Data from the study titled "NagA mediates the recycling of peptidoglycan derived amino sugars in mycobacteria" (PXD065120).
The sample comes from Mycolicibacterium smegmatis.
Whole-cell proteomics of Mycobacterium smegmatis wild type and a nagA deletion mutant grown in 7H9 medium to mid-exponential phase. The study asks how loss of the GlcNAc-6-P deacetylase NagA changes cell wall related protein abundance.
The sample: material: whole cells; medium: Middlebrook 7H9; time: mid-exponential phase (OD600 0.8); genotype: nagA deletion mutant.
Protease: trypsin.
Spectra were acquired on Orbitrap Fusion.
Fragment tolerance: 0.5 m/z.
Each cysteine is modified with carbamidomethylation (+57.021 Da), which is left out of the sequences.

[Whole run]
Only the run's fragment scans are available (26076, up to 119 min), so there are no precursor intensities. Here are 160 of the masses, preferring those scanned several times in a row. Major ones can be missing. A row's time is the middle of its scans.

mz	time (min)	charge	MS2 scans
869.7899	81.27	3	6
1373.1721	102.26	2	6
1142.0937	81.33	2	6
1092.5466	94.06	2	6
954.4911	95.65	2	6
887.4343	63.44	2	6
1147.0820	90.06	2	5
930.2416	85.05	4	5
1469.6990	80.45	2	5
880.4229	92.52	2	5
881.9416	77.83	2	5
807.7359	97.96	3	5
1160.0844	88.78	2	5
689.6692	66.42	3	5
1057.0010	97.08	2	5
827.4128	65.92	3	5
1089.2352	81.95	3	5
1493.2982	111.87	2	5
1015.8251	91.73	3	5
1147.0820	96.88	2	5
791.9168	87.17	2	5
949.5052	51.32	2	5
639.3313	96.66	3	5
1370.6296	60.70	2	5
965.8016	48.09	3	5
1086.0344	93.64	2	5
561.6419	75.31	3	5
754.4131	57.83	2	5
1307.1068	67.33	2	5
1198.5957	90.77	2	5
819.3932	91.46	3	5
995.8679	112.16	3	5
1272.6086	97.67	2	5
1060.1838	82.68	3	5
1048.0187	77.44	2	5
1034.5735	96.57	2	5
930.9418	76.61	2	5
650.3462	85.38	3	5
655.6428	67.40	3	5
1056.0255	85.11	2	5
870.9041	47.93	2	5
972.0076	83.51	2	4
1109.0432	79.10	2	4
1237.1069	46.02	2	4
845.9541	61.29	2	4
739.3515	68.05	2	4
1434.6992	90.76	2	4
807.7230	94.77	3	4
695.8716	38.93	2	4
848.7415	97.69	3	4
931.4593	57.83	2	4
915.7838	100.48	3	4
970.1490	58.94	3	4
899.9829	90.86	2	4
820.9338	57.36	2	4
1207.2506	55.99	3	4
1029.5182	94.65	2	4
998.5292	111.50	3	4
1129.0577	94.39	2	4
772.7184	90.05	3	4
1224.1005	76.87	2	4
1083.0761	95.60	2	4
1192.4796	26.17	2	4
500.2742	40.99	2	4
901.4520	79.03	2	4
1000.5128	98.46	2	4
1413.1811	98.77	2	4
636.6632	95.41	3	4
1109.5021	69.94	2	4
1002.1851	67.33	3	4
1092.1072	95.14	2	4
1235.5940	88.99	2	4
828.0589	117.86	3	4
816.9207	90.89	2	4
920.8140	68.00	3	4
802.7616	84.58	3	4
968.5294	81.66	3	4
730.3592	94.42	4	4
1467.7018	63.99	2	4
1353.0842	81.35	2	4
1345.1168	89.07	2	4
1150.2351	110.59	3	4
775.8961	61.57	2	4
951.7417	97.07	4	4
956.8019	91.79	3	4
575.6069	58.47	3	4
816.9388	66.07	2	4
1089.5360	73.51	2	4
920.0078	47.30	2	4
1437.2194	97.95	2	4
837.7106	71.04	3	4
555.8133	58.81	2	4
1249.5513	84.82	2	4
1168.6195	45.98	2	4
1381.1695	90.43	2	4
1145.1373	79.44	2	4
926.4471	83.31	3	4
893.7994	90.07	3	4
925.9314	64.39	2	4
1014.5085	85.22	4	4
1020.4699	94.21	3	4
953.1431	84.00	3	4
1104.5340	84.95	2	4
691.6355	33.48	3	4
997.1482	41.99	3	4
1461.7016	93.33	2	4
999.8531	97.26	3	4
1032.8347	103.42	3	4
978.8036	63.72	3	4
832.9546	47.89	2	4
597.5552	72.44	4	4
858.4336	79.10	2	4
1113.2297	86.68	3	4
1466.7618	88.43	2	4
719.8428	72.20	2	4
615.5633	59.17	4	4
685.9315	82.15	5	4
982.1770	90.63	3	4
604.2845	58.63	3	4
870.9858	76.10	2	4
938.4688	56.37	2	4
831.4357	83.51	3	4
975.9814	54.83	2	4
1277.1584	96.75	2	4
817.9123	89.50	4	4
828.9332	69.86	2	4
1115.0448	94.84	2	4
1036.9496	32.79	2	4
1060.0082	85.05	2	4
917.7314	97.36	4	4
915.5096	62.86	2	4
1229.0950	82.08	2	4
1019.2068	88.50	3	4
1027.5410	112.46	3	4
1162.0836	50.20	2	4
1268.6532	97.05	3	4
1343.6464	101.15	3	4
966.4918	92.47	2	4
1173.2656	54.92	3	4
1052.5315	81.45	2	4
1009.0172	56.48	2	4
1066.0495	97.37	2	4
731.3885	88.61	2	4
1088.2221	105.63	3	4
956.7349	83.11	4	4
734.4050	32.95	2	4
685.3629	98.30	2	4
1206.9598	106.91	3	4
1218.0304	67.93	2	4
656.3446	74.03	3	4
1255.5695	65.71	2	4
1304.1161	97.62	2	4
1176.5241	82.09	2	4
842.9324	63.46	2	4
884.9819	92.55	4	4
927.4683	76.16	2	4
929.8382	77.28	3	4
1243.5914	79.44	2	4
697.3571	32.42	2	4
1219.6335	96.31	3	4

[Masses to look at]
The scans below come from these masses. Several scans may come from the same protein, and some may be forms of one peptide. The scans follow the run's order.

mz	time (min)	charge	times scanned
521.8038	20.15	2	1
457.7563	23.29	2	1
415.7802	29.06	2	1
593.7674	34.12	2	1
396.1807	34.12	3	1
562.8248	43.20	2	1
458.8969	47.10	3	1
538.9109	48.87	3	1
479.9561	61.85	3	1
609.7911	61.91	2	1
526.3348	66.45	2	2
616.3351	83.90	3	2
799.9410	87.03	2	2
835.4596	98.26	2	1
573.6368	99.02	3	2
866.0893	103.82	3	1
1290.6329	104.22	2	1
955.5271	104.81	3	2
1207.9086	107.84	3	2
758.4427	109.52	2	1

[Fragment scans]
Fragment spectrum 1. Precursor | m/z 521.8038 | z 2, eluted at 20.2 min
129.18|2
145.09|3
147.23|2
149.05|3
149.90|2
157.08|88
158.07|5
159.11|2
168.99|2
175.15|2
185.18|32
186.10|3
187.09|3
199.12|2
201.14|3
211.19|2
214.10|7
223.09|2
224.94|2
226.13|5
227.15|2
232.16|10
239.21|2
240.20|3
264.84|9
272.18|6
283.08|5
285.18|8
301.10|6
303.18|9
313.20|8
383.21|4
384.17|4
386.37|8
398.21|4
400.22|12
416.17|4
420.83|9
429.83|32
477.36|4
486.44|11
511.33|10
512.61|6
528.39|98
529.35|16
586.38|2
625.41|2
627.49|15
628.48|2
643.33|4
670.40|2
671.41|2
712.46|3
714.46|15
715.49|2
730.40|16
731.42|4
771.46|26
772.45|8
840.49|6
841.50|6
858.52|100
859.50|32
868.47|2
Ion assignments:
  858.52 y8
  528.39 y4
  157.08 a2
  185.18 b2
  859.50 y8 M+1
  429.83 y8²⁺
  771.46 y7
  529.35 y4 M+1
  627.49 y5
  714.46 y6
  486.44 y9²⁺
  511.33 y4-NH3
  303.18 y2
  420.83 y8-H2O²⁺
  285.18 y2-H2O
  386.37 y7²⁺
  772.45 y7 M+1
  840.49 y8-H2O
  272.18 b3
  416.17 b5
  398.21 b5-H2O
  712.46 a8
  715.49 y6 M+1
  628.48 y5 M+1
Peptide matches:
#1 ALSGSVPQRK: 99%

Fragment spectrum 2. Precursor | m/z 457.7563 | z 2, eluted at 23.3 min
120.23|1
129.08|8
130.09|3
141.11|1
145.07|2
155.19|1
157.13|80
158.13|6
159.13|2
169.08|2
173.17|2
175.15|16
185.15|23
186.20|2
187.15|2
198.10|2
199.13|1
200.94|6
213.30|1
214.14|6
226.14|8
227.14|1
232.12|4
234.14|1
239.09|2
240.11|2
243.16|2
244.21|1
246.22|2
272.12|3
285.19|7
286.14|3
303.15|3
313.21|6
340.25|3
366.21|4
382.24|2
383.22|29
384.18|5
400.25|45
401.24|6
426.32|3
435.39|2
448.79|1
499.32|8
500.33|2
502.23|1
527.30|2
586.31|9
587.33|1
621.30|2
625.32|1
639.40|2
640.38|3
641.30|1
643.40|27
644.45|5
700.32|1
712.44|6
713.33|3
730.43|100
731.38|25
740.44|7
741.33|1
Compared with scan 1, the neutral mass is about 128.10 Da lighter. Shared peaks include scan 1's b2 and b3. Shifted by that mass: that scan's y2 to 175.15 (y1 here), y4 to 400.25 (y3 here), y5 to 499.32 (y4 here), y6 to 586.31 (y5 here), y7 to 643.40 (y6 here).
Ion assignments:
  730.43 y7
  157.13 a2
  400.25 y3
  383.22 y3-NH3
  643.40 y6
  731.38 y7 M+1
  185.15 b2
  175.15 y1
  586.31 y5
  499.32 y4
  740.44 b8
  401.24 y3 M+1
  644.45 y6 M+1
  384.18 y3-NH3 M+1
  303.15 y2
  272.12 b3
  382.24 y3-H2O
  500.33 y4 M+1
  587.33 y5 M+1
  741.33 b8 M+1
Peptide matches:
#1 ALSGSVPQR: 99%

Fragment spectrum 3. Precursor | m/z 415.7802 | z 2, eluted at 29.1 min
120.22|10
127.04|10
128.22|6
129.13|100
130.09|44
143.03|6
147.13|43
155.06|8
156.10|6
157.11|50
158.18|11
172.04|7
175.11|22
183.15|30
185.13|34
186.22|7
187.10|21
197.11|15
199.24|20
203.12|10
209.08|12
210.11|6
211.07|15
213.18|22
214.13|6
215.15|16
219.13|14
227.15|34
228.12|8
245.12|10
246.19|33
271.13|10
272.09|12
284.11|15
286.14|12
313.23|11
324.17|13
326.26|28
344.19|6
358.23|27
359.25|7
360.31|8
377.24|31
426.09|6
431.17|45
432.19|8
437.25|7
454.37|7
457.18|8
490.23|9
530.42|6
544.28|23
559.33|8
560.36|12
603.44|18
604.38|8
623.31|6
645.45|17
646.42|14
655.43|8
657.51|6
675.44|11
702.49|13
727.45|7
Ion assignments:
  129.13 y1-H2O
  147.13 y1
  246.19 y2
  377.24 y3
  603.44 y5
  211.07 b2-NH3
  702.49 y6
  324.17 b3-NH3
  313.23 a3
  490.23 y4
  604.38 y5 M+1
  454.37 b4
  437.25 b4-NH3
Peptide matches:
#1 KVLIMVK: 99%

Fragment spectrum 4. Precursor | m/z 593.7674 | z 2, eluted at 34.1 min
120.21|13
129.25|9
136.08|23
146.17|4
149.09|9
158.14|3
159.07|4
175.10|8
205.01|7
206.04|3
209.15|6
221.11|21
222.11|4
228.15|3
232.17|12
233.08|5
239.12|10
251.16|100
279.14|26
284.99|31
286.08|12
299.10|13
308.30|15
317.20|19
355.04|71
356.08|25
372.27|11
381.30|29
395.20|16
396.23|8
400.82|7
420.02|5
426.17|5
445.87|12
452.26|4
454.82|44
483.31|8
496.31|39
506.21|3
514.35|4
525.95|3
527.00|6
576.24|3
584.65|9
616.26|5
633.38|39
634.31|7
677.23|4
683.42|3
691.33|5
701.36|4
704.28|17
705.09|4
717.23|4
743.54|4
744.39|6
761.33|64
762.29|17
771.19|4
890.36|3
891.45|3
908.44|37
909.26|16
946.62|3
Ion assignments:
  251.16 a2
  761.33 y7
  454.82 y8²⁺
  496.31 y4
  633.38 y5
  908.44 y8
  381.30 y7²⁺
  279.14 b2
  136.08 immonium Y
  317.20 y5²⁺
  704.28 y6
  762.29 y7 M+1
  395.20 y3
  909.26 y8 M+1
  308.30 y5-H2O²⁺
  120.21 immonium F
  445.87 y8-H2O²⁺
  232.17 y2
  372.27 y7-H2O²⁺
  584.65 prec-H2O²⁺
  175.10 y1
  483.31 b4
  634.31 y5 M+1
  744.39 y7-NH3
  616.26 y5-NH3
  426.17 b3
  691.33 b6
  705.09 y6 M+1
  890.36 y8-H2O
  158.14 y1-NH3
Peptide matches:
#1 DYFGAHTYGR: 99%

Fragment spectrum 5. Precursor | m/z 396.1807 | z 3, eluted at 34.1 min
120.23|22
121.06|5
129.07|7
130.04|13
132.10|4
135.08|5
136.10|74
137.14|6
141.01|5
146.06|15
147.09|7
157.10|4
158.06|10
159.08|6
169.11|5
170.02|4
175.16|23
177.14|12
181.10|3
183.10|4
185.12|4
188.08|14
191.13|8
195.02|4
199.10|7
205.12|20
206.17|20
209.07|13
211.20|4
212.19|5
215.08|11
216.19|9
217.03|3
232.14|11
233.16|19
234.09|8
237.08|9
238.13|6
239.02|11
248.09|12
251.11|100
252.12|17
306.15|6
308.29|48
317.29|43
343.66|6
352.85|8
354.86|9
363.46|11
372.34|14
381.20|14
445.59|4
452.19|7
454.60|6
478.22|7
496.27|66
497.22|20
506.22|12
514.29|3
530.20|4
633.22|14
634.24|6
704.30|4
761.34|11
Same neutral mass as scan 4, at another charge and at about the same time. Shared peaks include that scan's y1, y2, y4, y5, y5²⁺, y6, y7 and y7²⁺.
Ion assignments:
  251.11 a2
  136.10 immonium Y
  496.27 y4
  308.29 y5-H2O²⁺
  317.29 y5²⁺
  175.16 y1
  120.23 immonium F
  497.22 y4 M+1
  381.20 y7²⁺
  372.34 y7-H2O²⁺
  633.22 y5
  761.34 y7
  215.08 y2-NH3
  232.14 y2
  158.06 y1-NH3
  352.85 y6²⁺
  634.24 y5 M+1
  704.30 y6
  157.10 y1-H2O
Peptide matches:
#1 DYFGAHTYGR: 99%

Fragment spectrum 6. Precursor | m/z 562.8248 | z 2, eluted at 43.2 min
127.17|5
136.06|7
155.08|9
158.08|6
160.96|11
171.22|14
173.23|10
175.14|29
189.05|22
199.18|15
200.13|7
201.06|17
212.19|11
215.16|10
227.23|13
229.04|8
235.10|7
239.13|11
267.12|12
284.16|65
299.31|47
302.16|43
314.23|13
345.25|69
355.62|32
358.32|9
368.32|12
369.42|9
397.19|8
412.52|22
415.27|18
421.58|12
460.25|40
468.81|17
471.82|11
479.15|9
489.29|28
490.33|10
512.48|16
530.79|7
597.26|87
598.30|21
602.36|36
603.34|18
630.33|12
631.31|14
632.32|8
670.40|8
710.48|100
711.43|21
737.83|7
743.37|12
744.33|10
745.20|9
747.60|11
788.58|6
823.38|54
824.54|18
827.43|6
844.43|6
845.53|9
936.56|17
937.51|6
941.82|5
Ion assignments:
  710.48 y6
  597.26 y5
  345.25 y3
  284.16 b3-H2O
  823.38 y7
  299.31 y5²⁺
  302.16 b3
  460.25 y4
  355.62 y6²⁺
  175.14 y1
  412.52 y7²⁺
  189.05 b2
  711.43 y6 M+1
  598.30 y5 M+1
  824.54 y7 M+1
  415.27 b4
  936.56 y8
  468.81 y8²⁺
  512.48 y9²⁺
  215.16 y2-NH3
  397.19 b4-H2O
  937.51 y8 M+1
  158.08 y1-NH3
Peptide matches:
#1 TSLLLHDIGR: 99%

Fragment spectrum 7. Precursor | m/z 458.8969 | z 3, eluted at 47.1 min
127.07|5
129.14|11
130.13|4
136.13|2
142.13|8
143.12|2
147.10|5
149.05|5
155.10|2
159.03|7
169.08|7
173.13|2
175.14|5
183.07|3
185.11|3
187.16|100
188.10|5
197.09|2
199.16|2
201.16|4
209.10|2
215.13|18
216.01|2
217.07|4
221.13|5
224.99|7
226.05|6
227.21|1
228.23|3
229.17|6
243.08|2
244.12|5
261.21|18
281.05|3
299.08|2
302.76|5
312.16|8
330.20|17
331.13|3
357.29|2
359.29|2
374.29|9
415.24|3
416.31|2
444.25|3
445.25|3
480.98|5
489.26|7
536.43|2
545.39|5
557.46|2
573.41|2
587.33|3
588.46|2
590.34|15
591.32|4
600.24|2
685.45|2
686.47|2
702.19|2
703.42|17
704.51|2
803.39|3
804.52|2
Ion assignments:
  187.16 b2
  169.08 b2-H2O
  480.98 y8²⁺
  545.39 y9²⁺
  175.14 y1
  445.25 y7²⁺
  415.24 b4
Peptide matches:
#1 DAVEAGIDSWRR: 99%

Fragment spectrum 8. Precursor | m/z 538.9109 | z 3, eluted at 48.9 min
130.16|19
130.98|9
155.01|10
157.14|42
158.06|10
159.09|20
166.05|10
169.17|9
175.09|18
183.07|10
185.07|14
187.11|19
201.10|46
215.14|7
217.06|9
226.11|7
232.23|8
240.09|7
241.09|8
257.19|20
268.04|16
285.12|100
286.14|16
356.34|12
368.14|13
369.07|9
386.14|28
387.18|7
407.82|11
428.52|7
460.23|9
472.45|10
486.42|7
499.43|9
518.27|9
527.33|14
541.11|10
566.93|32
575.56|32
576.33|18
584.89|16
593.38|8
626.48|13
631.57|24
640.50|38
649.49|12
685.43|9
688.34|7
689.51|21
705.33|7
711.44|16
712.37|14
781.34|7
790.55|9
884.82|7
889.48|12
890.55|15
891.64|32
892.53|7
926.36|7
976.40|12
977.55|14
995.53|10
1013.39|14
Ion assignments:
  285.12 b2
  201.10 y2-H2O
  640.50 b11-H2O²⁺
  386.14 b3
  159.09 immonium W
  257.19 a2
  584.89 b10²⁺
  368.14 b3-H2O
  649.49 b11²⁺
  541.11 b9²⁺
  685.43 b5
  499.43 b4
  926.36 b8-H2O
  387.18 b3 M+1
Peptide matches:
#1 FHTLWSGDHSEVEA: 99%

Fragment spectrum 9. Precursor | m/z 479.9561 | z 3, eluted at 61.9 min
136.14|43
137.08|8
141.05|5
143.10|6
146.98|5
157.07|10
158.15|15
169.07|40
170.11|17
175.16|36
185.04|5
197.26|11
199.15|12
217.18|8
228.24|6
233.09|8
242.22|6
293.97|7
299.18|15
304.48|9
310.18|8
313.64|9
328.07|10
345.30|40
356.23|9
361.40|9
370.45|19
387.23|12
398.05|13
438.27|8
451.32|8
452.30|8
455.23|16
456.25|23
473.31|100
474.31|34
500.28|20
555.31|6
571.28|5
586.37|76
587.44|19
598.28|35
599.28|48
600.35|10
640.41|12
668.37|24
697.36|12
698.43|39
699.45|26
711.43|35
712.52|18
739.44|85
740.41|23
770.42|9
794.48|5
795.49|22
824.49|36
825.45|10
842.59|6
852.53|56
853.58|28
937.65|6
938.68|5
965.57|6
Ion assignments:
  473.31 y4
  739.44 b7
  586.37 y5
  852.53 b8
  345.30 y3
  175.16 y1
  474.31 y4 M+1
  853.58 b8 M+1
  668.37 b6
  740.41 b7 M+1
  456.25 y4-NH3
  500.28 b4
  587.44 y5 M+1
  370.45 b7²⁺
  455.23 y4-H2O
  299.18 b5²⁺
  158.15 y1-NH3
  387.23 b3
  157.07 y1-H2O
  361.40 b7-H2O²⁺
  770.42 y7
  965.57 b9
Peptide matches:
#1 TERLPAALIQGLR: 99%

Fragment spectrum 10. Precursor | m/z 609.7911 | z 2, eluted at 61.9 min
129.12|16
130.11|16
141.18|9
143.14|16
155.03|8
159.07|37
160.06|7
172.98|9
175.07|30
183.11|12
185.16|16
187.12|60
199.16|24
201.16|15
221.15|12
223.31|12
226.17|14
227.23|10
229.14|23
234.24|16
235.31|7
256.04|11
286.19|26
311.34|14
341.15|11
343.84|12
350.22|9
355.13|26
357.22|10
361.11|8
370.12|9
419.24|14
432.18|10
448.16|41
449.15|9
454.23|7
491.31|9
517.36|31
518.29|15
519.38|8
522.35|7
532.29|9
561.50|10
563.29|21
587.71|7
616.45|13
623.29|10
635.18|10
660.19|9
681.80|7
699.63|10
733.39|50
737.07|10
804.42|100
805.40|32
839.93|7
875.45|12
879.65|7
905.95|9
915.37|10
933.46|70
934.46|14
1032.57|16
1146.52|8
Ion assignments:
  804.42 y7
  933.46 y8
  187.12 b2
  733.39 y6
  448.16 y3
  805.40 y7 M+1
  175.07 y1
  286.19 b3
  563.29 y4
  1032.57 y9
  934.46 y8 M+1
  449.15 y3 M+1
  361.11 y2
Peptide matches:
#1 DAVEAGIDSWR: 99%

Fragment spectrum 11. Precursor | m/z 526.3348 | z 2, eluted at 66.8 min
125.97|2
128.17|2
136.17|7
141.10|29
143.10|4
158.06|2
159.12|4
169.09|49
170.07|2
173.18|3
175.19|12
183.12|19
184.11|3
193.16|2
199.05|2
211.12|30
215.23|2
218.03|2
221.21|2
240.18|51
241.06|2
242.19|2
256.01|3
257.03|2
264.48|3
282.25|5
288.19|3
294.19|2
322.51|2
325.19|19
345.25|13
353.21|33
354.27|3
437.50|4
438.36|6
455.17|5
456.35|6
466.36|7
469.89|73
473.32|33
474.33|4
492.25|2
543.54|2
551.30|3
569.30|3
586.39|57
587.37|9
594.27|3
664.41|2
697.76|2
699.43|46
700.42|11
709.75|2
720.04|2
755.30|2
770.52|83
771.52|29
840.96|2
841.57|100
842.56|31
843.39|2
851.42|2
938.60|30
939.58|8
Relative to scan 9, the neutral mass is about 386.19 Da lighter. The peaks in common include scan 9's y1, y3, y4, y5 and y7. Shifted by that mass: that scan's b6 to 282.25 (b3 here), b7 to 353.21 (b4 here), b8 to 466.36 (b5 here).
Ion assignments:
  841.57 y8
  770.52 y7
  469.89 y9²⁺
  586.39 y5
  699.43 y6
  473.32 y4
  353.21 b4
  842.56 y8 M+1
  211.12 b2
  938.60 y9
  771.52 y7 M+1
  183.12 a2
  325.19 a4
  345.25 y3
  175.19 y1
  700.42 y6 M+1
  587.37 y5 M+1
  939.58 y9 M+1
  466.36 b5
  456.35 y4-NH3
  438.36 a5
  282.25 b3
  474.33 y4 M+1
  569.30 y5-NH3
  288.19 y2
  354.27 b4 M+1
  193.16 b2-H2O
  158.06 y1-NH3
Peptide matches:
#1 LPAALIQGLR: 99%

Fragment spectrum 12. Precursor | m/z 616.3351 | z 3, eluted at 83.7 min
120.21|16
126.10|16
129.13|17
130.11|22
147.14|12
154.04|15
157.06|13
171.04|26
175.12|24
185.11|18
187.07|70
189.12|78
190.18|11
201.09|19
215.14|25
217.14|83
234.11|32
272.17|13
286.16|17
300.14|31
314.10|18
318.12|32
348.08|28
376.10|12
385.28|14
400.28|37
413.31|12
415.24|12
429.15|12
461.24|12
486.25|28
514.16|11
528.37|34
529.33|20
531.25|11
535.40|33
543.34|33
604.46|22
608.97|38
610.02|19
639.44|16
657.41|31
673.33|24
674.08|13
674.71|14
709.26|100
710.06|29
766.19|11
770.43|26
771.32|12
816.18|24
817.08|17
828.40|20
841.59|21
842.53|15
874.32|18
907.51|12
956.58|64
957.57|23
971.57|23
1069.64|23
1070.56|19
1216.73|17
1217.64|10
Ion assignments:
  709.26 y12²⁺
  217.14 b2
  189.12 a2
  956.58 y8
  608.97 y10²⁺
  400.28 y3
  528.37 y4
  535.40 y9²⁺
  318.12 b3
  300.14 b3-H2O
  657.41 y5
  770.43 y6
  673.33 y11²⁺
  816.18 y14²⁺
  1069.64 y9
  957.57 y8 M+1
  130.11 y1-NH3
  841.59 y7
  1070.56 y9 M+1
  129.13 y1-H2O
  286.16 y2-NH3
  1216.73 y10
  639.44 y5-H2O
  120.21 immonium F
  771.32 y6 M+1
  147.14 y1
  1217.64 y10 M+1
Peptide matches:
#1 SETIAEFIDALEKPRK: 99%

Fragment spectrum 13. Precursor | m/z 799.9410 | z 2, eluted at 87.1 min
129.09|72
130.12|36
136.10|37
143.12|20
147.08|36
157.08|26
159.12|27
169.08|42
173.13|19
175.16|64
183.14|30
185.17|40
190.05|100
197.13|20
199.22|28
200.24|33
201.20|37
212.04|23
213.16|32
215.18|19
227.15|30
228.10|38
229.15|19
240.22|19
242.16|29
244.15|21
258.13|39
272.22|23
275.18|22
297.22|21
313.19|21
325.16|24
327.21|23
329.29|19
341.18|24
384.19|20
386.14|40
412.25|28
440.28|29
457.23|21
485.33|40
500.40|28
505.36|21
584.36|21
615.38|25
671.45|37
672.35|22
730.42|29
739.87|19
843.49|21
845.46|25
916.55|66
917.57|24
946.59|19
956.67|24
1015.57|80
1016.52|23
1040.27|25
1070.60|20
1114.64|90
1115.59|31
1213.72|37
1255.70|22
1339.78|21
Ion assignments:
  1114.64 y10
  1015.57 y9
  916.55 y8
  175.16 y1
  485.33 b5
  386.14 b4
  258.13 b3
  671.45 y12²⁺
  1213.72 y11
  1115.59 y10 M+1
  730.42 y6
  500.40 y4
  157.08 y1-H2O
  845.46 y7
  615.38 y5
  917.57 y8 M+1
  1016.52 y9 M+1
  584.36 b6
  457.23 a5
  240.22 b3-H2O
Peptide matches:
#1 SGLQVVVADDDVLLR: 99%

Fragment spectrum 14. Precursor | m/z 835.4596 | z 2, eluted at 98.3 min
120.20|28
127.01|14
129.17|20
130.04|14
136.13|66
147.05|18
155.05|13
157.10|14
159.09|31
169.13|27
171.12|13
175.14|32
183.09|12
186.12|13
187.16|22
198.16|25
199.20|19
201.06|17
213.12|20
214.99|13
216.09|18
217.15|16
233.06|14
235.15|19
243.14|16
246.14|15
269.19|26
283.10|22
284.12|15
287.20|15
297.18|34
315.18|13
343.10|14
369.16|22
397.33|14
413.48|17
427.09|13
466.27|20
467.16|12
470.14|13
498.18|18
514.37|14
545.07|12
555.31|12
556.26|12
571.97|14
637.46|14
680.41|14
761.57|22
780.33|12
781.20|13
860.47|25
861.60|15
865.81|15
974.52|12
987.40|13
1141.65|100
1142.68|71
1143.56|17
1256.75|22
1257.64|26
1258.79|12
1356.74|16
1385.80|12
Ion assignments:
  1141.65 y11
  1142.68 y11 M+1
  297.18 b4-H2O
  175.14 y1
  860.47 y8
  198.16 b3-H2O
  1256.75 y12
  761.57 y7
  129.17 b2
  216.09 b3
  287.20 a4
  246.14 y2
  861.60 y8 M+1
  157.10 y1-H2O
  315.18 b4
Peptide matches:
#1 GASVVDPALVSELVSAR: 99%

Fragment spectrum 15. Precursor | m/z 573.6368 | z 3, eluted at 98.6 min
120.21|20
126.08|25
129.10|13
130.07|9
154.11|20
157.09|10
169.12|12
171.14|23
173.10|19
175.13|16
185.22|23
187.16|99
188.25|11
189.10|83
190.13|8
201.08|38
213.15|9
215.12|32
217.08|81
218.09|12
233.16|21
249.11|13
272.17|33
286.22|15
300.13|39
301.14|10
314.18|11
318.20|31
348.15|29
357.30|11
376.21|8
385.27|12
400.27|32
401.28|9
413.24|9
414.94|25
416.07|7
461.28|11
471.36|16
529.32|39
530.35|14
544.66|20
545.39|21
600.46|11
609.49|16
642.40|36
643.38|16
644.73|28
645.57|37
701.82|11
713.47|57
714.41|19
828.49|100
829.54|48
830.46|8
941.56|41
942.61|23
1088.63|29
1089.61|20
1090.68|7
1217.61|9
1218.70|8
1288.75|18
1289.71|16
Against scan 12, the neutral mass is about 128.09 Da lighter. The peaks in common include scan 12's b2 and b3. Moved by the same mass: scan 12's y3 to 272.17 (y2 here), y4 to 400.27 (y3 here), y5 to 529.32 (y4 here), y6 to 642.40 (y5 here), y7 to 713.47 (y6 here).
Ion assignments:
  828.49 y7
  189.10 a2
  217.08 b2
  713.47 y6
  829.54 y7 M+1
  941.56 y8
  529.32 y4
  300.13 b3-H2O
  642.40 y5
  272.17 y2
  400.27 y3
  318.20 b3
  1088.63 y9
  644.73 y11²⁺
  414.94 y7²⁺
  942.61 y8 M+1
  544.66 y14³⁺ or y9²⁺
  120.21 immonium F
  1089.61 y9 M+1
  714.41 y6 M+1
  1288.75 y11
  471.36 y8²⁺
  609.49 y10²⁺
  643.38 y5 M+1
  175.13 y1
  1289.71 y11 M+1
  530.35 y4 M+1
  600.46 y10-H2O²⁺
  357.30 y6²⁺
  701.82 y12²⁺
  157.09 y1-H2O
  1217.61 y10
  401.28 y3 M+1
  413.24 b4-H2O
  1218.70 y10 M+1
Peptide matches:
#1 SETIAEFIDALEKPR: 99%

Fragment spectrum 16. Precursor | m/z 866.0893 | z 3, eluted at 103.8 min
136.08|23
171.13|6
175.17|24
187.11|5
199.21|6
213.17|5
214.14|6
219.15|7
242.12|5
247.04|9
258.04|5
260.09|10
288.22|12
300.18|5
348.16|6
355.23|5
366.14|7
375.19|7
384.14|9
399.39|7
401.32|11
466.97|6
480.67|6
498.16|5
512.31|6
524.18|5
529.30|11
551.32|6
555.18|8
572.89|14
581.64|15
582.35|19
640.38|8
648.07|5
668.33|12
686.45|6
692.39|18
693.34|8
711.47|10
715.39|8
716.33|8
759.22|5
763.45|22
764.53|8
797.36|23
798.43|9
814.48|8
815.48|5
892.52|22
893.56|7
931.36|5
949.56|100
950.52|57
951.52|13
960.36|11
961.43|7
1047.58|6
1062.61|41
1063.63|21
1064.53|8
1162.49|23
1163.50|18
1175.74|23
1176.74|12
Ion assignments:
  949.56 y8
  950.52 y8 M+1
  1062.61 y9
  175.17 y1
  136.08 immonium Y
  797.36 b7
  1175.74 y10
  1162.49 b10
  892.52 y7
  763.45 y6
  1063.63 y9 M+1
  1163.50 b10 M+1
  692.39 y5
  581.64 b10²⁺
  1176.74 y10 M+1
  668.33 b6
  288.22 y2
  960.36 b8
  401.32 y3
  529.30 y4
  711.47 b12²⁺
  384.14 b3
  798.43 b7 M+1
  247.04 b2
  764.53 y6 M+1
  555.18 b5
  640.38 a6
  693.34 y5 M+1
  961.43 b8 M+1
  219.15 a2
  399.39 b7²⁺
  893.56 y7 M+1
  366.14 b3-H2O
  512.31 y4-NH3
  480.67 b8²⁺
  1047.58 b9
  498.16 b4
  524.18 b9²⁺
Peptide matches:
#1 M[+15.9949]VHNGIEYSDMQLIGEAYQLLR: 99%

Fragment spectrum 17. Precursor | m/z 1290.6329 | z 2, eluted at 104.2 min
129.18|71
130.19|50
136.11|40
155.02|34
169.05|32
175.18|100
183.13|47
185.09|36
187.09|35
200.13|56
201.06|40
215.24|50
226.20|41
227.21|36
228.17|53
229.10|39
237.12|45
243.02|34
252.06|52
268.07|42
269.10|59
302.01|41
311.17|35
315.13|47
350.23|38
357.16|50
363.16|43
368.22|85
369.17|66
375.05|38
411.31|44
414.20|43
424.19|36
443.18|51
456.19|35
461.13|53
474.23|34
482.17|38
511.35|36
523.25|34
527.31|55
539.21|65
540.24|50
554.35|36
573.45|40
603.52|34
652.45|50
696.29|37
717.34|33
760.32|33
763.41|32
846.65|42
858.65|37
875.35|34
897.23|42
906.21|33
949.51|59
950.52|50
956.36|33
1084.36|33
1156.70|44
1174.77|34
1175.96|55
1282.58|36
Relative to scan 16, this peptide measures about 15.99 Da lighter. Recurring here: that scan's y1, y6 and y8. Shifted by that mass: scan 16's b3 to 368.22, b4 to 482.17, b5 to 539.21, b6 to 652.45.
Ion assignments:
  175.18 y1
  368.22 b3
  539.21 b5
  949.51 y8
  1175.96 y10 or y20²⁺
  652.45 b6
  136.11 immonium Y
  350.23 b3-H2O
  482.17 b4
  511.35 y4-H2O or a5
  763.41 y6
Peptide matches:
#1 MVHNGIEYSDMQLIGEAYQLLR: 90%

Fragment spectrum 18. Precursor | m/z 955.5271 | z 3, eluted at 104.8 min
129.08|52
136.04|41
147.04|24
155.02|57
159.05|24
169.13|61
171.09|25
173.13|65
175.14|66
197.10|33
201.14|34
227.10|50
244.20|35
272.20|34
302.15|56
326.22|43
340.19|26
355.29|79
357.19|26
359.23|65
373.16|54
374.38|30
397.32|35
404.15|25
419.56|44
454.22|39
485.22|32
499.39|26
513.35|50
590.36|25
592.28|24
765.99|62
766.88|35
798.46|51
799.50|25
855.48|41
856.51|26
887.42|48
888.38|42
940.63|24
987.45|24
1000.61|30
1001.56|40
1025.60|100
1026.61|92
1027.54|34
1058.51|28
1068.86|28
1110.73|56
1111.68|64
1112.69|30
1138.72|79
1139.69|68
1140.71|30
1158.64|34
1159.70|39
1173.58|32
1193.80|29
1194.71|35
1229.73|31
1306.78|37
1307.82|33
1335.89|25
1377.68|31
Ion assignments:
  1025.60 b10
  1138.72 b11
  355.29 b3
  1139.69 b11 M+1
  175.14 y1
  359.23 y3
  765.99 y14²⁺
  129.08 a1
  513.35 b10²⁺
  887.42 y7
  855.48 b8
  136.04 immonium Y
  454.22 b4
  1158.64 y10
  1229.73 y11
  1000.61 y8
  856.51 b8 M+1
  940.63 a9 or y18-NH3²⁺
Peptide matches:
#1 RVVVTATQLGIPVPGFASALSYYDALR: 99%

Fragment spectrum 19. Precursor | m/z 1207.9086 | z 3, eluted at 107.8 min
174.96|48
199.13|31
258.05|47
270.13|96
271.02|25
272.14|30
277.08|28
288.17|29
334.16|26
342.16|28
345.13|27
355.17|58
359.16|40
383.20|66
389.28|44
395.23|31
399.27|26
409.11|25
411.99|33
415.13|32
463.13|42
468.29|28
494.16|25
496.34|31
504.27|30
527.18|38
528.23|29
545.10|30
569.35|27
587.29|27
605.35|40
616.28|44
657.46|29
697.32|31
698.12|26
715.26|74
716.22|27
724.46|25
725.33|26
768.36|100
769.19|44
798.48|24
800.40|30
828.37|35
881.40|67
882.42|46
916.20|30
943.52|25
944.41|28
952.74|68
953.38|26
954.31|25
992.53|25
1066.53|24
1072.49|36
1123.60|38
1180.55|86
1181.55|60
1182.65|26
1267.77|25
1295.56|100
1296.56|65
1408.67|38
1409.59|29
Ion assignments:
  1295.56 y12
  768.36 y6
  270.13 y2-H2O
  1180.55 y11
  715.26 b8
  952.74 y18²⁺
  881.40 y7
  1296.56 y12 M+1
  1181.55 y11 M+1
  174.96 y1
  258.05 b3
  882.42 y7 M+1
  389.28 y3
  616.28 b7
  769.19 y6 M+1
  605.35 y5
  1123.60 y10
  527.18 b6-H2O
  1408.67 y13
  1072.49 b11
  828.37 b9
  697.32 b8-H2O
  504.27 y4
  545.10 b6
  800.40 a9
  288.17 y2
  1409.59 y13 M+1
  716.22 b8 M+1
  587.29 y5-H2O
  943.52 b10 or y18-H2O²⁺
  1066.53 y9
Peptide matches:
#1 AGEATDAVIDELADAM[+15.9949]EPGDIIIDGGNALYTDTIR: 99%

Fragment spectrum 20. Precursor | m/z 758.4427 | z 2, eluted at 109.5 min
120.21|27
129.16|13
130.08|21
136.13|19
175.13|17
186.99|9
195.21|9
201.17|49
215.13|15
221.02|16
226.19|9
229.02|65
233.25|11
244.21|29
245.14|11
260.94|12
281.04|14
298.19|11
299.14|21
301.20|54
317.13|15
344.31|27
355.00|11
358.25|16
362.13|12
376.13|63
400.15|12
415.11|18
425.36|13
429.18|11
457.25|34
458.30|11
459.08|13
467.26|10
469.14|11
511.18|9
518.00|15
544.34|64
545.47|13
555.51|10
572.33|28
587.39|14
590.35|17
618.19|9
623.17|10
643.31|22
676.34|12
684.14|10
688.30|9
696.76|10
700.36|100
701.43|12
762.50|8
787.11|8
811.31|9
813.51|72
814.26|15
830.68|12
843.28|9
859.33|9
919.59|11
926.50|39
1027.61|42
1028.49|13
Ion assignments:
  700.36 y8
  813.51 y9
  229.02 b2
  544.34 y6
  376.13 b3
  301.20 y3
  201.17 a2
  1027.61 y11
  926.50 y10
  457.25 y5
  244.21 y2
  572.33 b5-H2O
  120.21 immonium F
  643.31 y7
  130.08 y1-NH3
  590.35 b5
  358.25 b3-H2O
  129.16 y1-H2O
  1028.49 y11 M+1
  545.47 y6 M+1
  701.43 y8 M+1
  400.15 y4
  458.30 y5 M+1
  226.19 y2-H2O
Peptide matches:
#1 DLFLTLLGVSGVGPK: 99%

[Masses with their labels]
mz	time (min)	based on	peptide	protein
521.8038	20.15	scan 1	ALSGSVPQRK	gnd
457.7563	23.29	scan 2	ALSGSVPQR	gnd
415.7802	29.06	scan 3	KVLIMVK	gnd
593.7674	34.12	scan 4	DYFGAHTYGR	gnd
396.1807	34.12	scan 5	DYFGAHTYGR	gnd
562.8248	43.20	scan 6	TSLLLHDIGR	5-carboxymethyl-2-hydroxymuconate delta-isomerase (A0QUY6)
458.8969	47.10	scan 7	DAVEAGIDSWRR	gnd
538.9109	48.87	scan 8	FHTLWSGDHSEVEA	gnd
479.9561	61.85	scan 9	TERLPAALIQGLR	gnd
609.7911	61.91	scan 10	DAVEAGIDSWR	gnd
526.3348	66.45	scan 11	LPAALIQGLR	gnd
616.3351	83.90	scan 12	SETIAEFIDALEKPRK	gnd
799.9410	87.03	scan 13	SGLQVVVADDDVLLR	Two-component system response regulator (I7FXE1)
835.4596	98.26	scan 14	GASVVDPALVSELVSAR	Two-component system response regulator (I7FXE1)
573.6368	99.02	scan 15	SETIAEFIDALEKPR	gnd
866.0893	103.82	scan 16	M[+15.9949]VHNGIEYSDMQLIGEAYQLLR	gnd
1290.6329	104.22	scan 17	MVHNGIEYSDMQLIGEAYQLLR	gnd
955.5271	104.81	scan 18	RVVVTATQLGIPVPGFASALSYYDALR	gnd
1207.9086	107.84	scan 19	AGEATDAVIDELADAM[+15.9949]EPGDIIIDGGNALYTDTIR	gnd
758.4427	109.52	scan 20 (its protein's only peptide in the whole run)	DLFLTLLGVSGVGPK	ruvA (rests on one peptide)

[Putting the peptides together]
- Scans 1, 2, 3, 4, 5, 7, 8, 9, 10, 11, 12, 15, 16, 17, 18 and 19: 14 peptides of 6-phosphogluconate dehydrogenase, decarboxylating (gnd, A0QYE7). These scans cover residues 65-121, 194-215, 299-308, 406-466 and 475-488 of its 488 residues.
- Scans 13 and 14: 2 peptides of Two-component system response regulator (MSMEI_0957, I7FXE1). These scans cover residues 2-16 and 128-144 of its 217 residues.